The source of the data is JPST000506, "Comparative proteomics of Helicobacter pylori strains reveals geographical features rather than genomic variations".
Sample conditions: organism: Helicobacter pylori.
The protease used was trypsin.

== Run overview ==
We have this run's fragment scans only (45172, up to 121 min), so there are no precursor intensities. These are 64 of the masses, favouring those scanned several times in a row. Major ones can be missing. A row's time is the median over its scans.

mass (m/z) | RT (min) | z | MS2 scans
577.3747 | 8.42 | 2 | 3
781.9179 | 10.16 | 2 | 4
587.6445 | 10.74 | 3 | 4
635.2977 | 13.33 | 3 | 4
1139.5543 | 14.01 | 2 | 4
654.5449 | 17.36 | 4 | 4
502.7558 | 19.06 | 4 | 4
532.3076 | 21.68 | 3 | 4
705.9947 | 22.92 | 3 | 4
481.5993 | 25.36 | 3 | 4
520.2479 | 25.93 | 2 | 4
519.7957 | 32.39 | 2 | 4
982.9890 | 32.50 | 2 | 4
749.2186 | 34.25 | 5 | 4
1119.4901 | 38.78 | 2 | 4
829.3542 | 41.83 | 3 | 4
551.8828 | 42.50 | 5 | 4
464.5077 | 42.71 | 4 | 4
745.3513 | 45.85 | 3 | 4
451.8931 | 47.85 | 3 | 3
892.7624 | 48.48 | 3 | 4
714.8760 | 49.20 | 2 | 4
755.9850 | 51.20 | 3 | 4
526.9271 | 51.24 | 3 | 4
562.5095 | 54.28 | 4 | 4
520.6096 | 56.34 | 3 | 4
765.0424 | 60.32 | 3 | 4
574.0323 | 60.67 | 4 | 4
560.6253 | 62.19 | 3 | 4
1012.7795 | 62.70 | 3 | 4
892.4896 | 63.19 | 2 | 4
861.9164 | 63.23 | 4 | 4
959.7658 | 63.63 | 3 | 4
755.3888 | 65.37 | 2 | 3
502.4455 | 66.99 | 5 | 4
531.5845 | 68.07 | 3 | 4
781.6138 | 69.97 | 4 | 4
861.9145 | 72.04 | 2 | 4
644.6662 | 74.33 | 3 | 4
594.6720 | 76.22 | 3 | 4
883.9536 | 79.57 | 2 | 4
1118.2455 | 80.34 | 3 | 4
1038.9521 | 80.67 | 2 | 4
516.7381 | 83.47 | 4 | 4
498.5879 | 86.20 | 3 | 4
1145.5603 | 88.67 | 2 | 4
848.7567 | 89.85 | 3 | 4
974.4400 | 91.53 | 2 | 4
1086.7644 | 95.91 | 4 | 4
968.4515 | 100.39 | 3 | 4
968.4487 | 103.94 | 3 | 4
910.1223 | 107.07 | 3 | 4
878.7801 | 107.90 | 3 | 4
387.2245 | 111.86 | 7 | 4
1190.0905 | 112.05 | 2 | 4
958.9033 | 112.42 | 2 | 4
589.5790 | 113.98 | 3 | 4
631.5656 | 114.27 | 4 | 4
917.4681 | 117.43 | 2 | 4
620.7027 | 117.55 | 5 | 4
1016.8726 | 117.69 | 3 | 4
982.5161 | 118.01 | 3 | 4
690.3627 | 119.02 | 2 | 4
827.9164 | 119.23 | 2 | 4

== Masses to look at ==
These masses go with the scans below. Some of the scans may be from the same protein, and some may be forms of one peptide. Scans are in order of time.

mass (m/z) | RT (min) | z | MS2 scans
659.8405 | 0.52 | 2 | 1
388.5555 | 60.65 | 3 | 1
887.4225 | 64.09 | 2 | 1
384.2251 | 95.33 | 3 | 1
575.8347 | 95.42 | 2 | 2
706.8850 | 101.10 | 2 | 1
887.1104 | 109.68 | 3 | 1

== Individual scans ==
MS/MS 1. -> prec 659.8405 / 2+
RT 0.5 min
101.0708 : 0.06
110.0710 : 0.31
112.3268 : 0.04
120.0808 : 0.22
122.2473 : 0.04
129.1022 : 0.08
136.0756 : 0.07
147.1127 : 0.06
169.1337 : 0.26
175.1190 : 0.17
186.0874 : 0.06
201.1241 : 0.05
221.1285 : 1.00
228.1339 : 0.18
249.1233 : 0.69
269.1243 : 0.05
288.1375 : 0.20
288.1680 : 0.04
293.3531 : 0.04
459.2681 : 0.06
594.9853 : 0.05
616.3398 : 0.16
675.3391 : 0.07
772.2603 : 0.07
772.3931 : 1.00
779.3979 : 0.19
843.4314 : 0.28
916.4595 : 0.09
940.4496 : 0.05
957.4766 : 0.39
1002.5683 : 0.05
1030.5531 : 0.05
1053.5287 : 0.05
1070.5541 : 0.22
What each peak is: 175.1190 [y1] | 459.2681 [y4] | 675.3391 [y6] | 772.3931 [y7] | 843.4314 [y8] | 957.4766 [y9] | 1070.5541 [y10] | 249.1233 [b2] | 940.4496 [y9-17] | 1053.5287 [y10-17] | 221.1285 [a2] | 186.0874 [internal NA] | 228.1339 [internal LN] | 120.0808 [Imm-F]
Likeliest peptide: TFLNAPSENAVR
Assignment confidence: 0.99

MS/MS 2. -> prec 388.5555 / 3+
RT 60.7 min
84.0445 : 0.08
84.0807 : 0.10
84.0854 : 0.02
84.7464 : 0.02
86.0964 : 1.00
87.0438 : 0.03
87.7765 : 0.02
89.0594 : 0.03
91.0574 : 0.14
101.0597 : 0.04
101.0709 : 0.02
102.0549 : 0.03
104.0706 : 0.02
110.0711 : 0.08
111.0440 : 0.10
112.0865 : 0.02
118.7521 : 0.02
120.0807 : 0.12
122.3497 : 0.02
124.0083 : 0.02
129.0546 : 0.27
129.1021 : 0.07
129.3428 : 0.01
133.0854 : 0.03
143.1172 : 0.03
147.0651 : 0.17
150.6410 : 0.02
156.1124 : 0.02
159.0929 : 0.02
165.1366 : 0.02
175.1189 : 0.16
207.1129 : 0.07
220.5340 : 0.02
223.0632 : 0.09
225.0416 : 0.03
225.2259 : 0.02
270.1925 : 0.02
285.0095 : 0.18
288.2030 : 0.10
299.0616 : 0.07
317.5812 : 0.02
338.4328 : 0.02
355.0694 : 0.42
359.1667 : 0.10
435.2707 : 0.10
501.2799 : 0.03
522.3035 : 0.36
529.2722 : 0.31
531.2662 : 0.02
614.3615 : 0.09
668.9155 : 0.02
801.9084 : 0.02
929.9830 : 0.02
What each peak is: 175.1189 [y1] | 288.2030 [y2] | 435.2707 [y3] | 522.3035 [y4] | 359.1667 [b3] | 529.2722 [b5] | 270.1925 [y2-18] | 501.2799 [a5] | 86.0964 [Imm-L/I] | 112.0865 [Imm-R-17] | 120.0807 [Imm-F]
Likeliest peptide: SRDLGISFLR
Assignment confidence: 0.99

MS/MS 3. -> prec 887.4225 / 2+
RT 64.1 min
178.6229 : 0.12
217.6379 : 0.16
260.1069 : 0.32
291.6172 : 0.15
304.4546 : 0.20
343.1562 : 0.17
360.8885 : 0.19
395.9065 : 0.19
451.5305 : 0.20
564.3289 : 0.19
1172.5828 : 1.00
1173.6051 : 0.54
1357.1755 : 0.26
What each peak is: 1172.5828 [y10] | 260.1069 [b2]
Likeliest peptide: MQENVPLSYDYSISK
Assignment confidence: 0.60

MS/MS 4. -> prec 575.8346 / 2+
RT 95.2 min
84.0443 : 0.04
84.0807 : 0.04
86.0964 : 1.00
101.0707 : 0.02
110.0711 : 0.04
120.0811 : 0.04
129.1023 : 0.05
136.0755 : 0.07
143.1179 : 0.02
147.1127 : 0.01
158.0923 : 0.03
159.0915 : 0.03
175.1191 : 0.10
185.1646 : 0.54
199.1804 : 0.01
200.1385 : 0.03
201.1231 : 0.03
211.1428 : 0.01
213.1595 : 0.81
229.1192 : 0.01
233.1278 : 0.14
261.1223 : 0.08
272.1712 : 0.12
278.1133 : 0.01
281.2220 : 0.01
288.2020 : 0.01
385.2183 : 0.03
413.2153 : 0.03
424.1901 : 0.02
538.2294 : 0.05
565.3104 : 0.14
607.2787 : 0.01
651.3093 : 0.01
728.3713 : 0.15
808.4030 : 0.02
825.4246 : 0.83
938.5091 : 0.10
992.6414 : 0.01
What each peak is: 175.1191 [y1] | 288.2020 [y2] | 565.3104 [y4] | 728.3713 [y5] | 825.4246 [y6] | 413.2153 [y6^2] | 938.5091 [y7] | 213.1595 [b2] | 158.0923 [y1-17] | 385.2183 [y3-17] | 808.4030 [y6-17] | 185.1646 [a2] | 211.1428 [internal IP] | 233.1278 [internal PY-28] | 261.1223 [internal PY] | 278.1133 [internal YN] | 538.2294 [internal PYYN] | 651.3093 [internal PYYNI] | 86.0964 [Imm-L/I] | 136.0755 [Imm-Y]
Likeliest peptide: VLIPYYNIR
Assignment confidence: 0.99

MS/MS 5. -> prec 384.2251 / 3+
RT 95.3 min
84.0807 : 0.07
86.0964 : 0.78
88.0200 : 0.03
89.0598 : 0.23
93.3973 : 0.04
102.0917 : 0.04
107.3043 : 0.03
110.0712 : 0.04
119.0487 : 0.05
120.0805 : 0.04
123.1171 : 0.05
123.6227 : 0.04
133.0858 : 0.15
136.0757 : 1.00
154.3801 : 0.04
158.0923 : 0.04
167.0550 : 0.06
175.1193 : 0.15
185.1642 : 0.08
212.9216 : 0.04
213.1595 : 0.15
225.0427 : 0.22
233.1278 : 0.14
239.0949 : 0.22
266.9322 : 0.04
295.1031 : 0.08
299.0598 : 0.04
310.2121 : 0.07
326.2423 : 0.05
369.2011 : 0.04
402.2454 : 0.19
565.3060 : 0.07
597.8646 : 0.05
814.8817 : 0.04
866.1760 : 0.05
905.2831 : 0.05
The same neutral mass as scan 4, in a different charge state and at about the same time. Recurring here: scan 4's b2, y1 and y4.
What each peak is: 175.1193 [y1] | 402.2454 [y3] | 565.3060 [y4] | 213.1595 [b2] | 326.2423 [b3] | 158.0923 [y1-17] | 185.1642 [a2] | 86.0964 [Imm-L/I] | 136.0757 [Imm-Y]
Likeliest peptide: VLIPYYNIR
Assignment confidence: 0.98

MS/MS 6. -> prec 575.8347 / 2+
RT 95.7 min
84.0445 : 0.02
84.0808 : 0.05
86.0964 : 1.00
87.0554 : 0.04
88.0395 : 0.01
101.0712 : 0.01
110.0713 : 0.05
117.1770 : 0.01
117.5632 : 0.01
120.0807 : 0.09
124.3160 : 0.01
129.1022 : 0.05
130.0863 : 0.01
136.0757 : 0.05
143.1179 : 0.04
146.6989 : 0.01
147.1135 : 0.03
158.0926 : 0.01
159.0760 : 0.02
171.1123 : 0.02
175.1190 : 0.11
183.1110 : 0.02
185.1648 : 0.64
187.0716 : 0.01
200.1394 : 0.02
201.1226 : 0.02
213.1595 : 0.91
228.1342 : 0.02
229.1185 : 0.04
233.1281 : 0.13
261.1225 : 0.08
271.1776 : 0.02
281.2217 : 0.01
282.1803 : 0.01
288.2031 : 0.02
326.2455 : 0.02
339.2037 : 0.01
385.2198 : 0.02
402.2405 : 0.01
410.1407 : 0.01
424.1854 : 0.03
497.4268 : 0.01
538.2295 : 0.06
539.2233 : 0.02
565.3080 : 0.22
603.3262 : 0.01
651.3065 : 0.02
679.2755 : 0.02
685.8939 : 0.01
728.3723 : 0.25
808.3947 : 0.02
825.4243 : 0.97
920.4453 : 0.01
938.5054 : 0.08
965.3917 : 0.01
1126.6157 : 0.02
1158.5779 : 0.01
The same precursor as scan 4. Shared peaks include scan 4's b2, y1, y2, y4, y5, y6 and y7.
What each peak is: 175.1190 [y1] | 288.2031 [y2] | 565.3080 [y4] | 728.3723 [y5] | 825.4243 [y6] | 938.5054 [y7] | 213.1595 [b2] | 326.2455 [b3] | 158.0926 [y1-17] | 271.1776 [y2-17] | 385.2198 [y3-17] | 808.3947 [y6-17] | 185.1648 [a2] | 200.1394 [internal NI-28] | 228.1342 [internal NI] | 233.1281 [internal PY-28] | 261.1225 [internal PY] | 424.1854 [internal PYY] | 538.2295 [internal PYYN] | 86.0964 [Imm-L/I] | 87.0554 [Imm-N] | 136.0757 [Imm-Y]
Likeliest peptide: VLIPYYNIR
Assignment confidence: 0.99

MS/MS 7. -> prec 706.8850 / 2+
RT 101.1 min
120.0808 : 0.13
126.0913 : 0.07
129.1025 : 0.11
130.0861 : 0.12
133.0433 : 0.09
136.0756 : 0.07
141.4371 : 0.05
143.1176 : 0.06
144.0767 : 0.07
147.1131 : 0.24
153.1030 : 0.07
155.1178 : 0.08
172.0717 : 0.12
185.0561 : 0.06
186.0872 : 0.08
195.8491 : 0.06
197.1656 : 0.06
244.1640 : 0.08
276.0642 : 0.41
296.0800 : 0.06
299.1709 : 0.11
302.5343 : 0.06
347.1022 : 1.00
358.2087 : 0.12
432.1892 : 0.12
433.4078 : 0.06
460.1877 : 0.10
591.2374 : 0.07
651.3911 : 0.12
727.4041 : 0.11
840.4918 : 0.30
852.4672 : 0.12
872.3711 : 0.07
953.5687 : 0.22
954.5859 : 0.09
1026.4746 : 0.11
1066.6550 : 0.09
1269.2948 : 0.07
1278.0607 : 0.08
What each peak is: 147.1131 [y1] | 244.1640 [y2] | 358.2087 [y3] | 727.4041 [y7] | 840.4918 [y8] | 953.5687 [y9] | 1066.6550 [y10] | 276.0642 [b2] | 347.1022 [b3] | 460.1877 [b4] | 129.1025 [y1-18] | 130.0861 [y1-17] | 133.0433 [a1] | 432.1892 [a4] | 186.0872 [internal NA] | 299.1709 [internal INA]
Likeliest peptide: C[+57.0215]DALIINALANPK
Assignment confidence: 0.99

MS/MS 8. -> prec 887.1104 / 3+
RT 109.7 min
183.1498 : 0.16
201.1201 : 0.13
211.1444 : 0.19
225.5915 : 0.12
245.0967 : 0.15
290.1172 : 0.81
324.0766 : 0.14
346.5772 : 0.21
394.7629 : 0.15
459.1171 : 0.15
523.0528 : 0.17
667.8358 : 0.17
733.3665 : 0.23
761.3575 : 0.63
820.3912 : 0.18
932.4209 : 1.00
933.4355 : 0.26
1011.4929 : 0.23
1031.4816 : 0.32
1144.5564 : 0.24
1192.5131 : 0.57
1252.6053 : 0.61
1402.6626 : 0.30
What each peak is: 761.3575 [y6] | 932.4209 [y8] | 1031.4816 [y9] | 1144.5564 [y10] | 733.3665 [b6] | 820.3912 [b7] | 1192.5131 [b10] | 1402.6626 [b12] | 183.1498 [internal PL-28] | 211.1444 [internal PL]
Likeliest peptide: RENYGISQDEPLIIVGNPPYNDR
Assignment confidence: 0.90

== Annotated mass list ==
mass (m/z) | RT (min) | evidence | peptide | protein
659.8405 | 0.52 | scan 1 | TFLNAPSENAVR | Adenine methyltransferase (A0AAD1DAH5)
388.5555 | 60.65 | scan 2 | SRDLGISFLR | Adenine methyltransferase (A0AAD1DAH5)
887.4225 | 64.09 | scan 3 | MQENVPLSYDYSISK (uncertain) | ccoN, if the peptide is right
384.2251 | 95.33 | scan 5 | VLIPYYNIR | ccoN
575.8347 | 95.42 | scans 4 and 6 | VLIPYYNIR | ccoN
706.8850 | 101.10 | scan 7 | C[+57.0215]DALIINALANPK | a variant or close relative of Adenine methyltransferase (A0AAD1DAH5)
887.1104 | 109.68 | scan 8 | RENYGISQDEPLIIVGNPPYNDR | Adenine methyltransferase (A0AAD1DAH5)

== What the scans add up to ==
- Scans 1, 2, 7 and 8: 4 peptides of Adenine methyltransferase (HPATCC43504_00695, A0AAD1DAH5) or of its close relatives.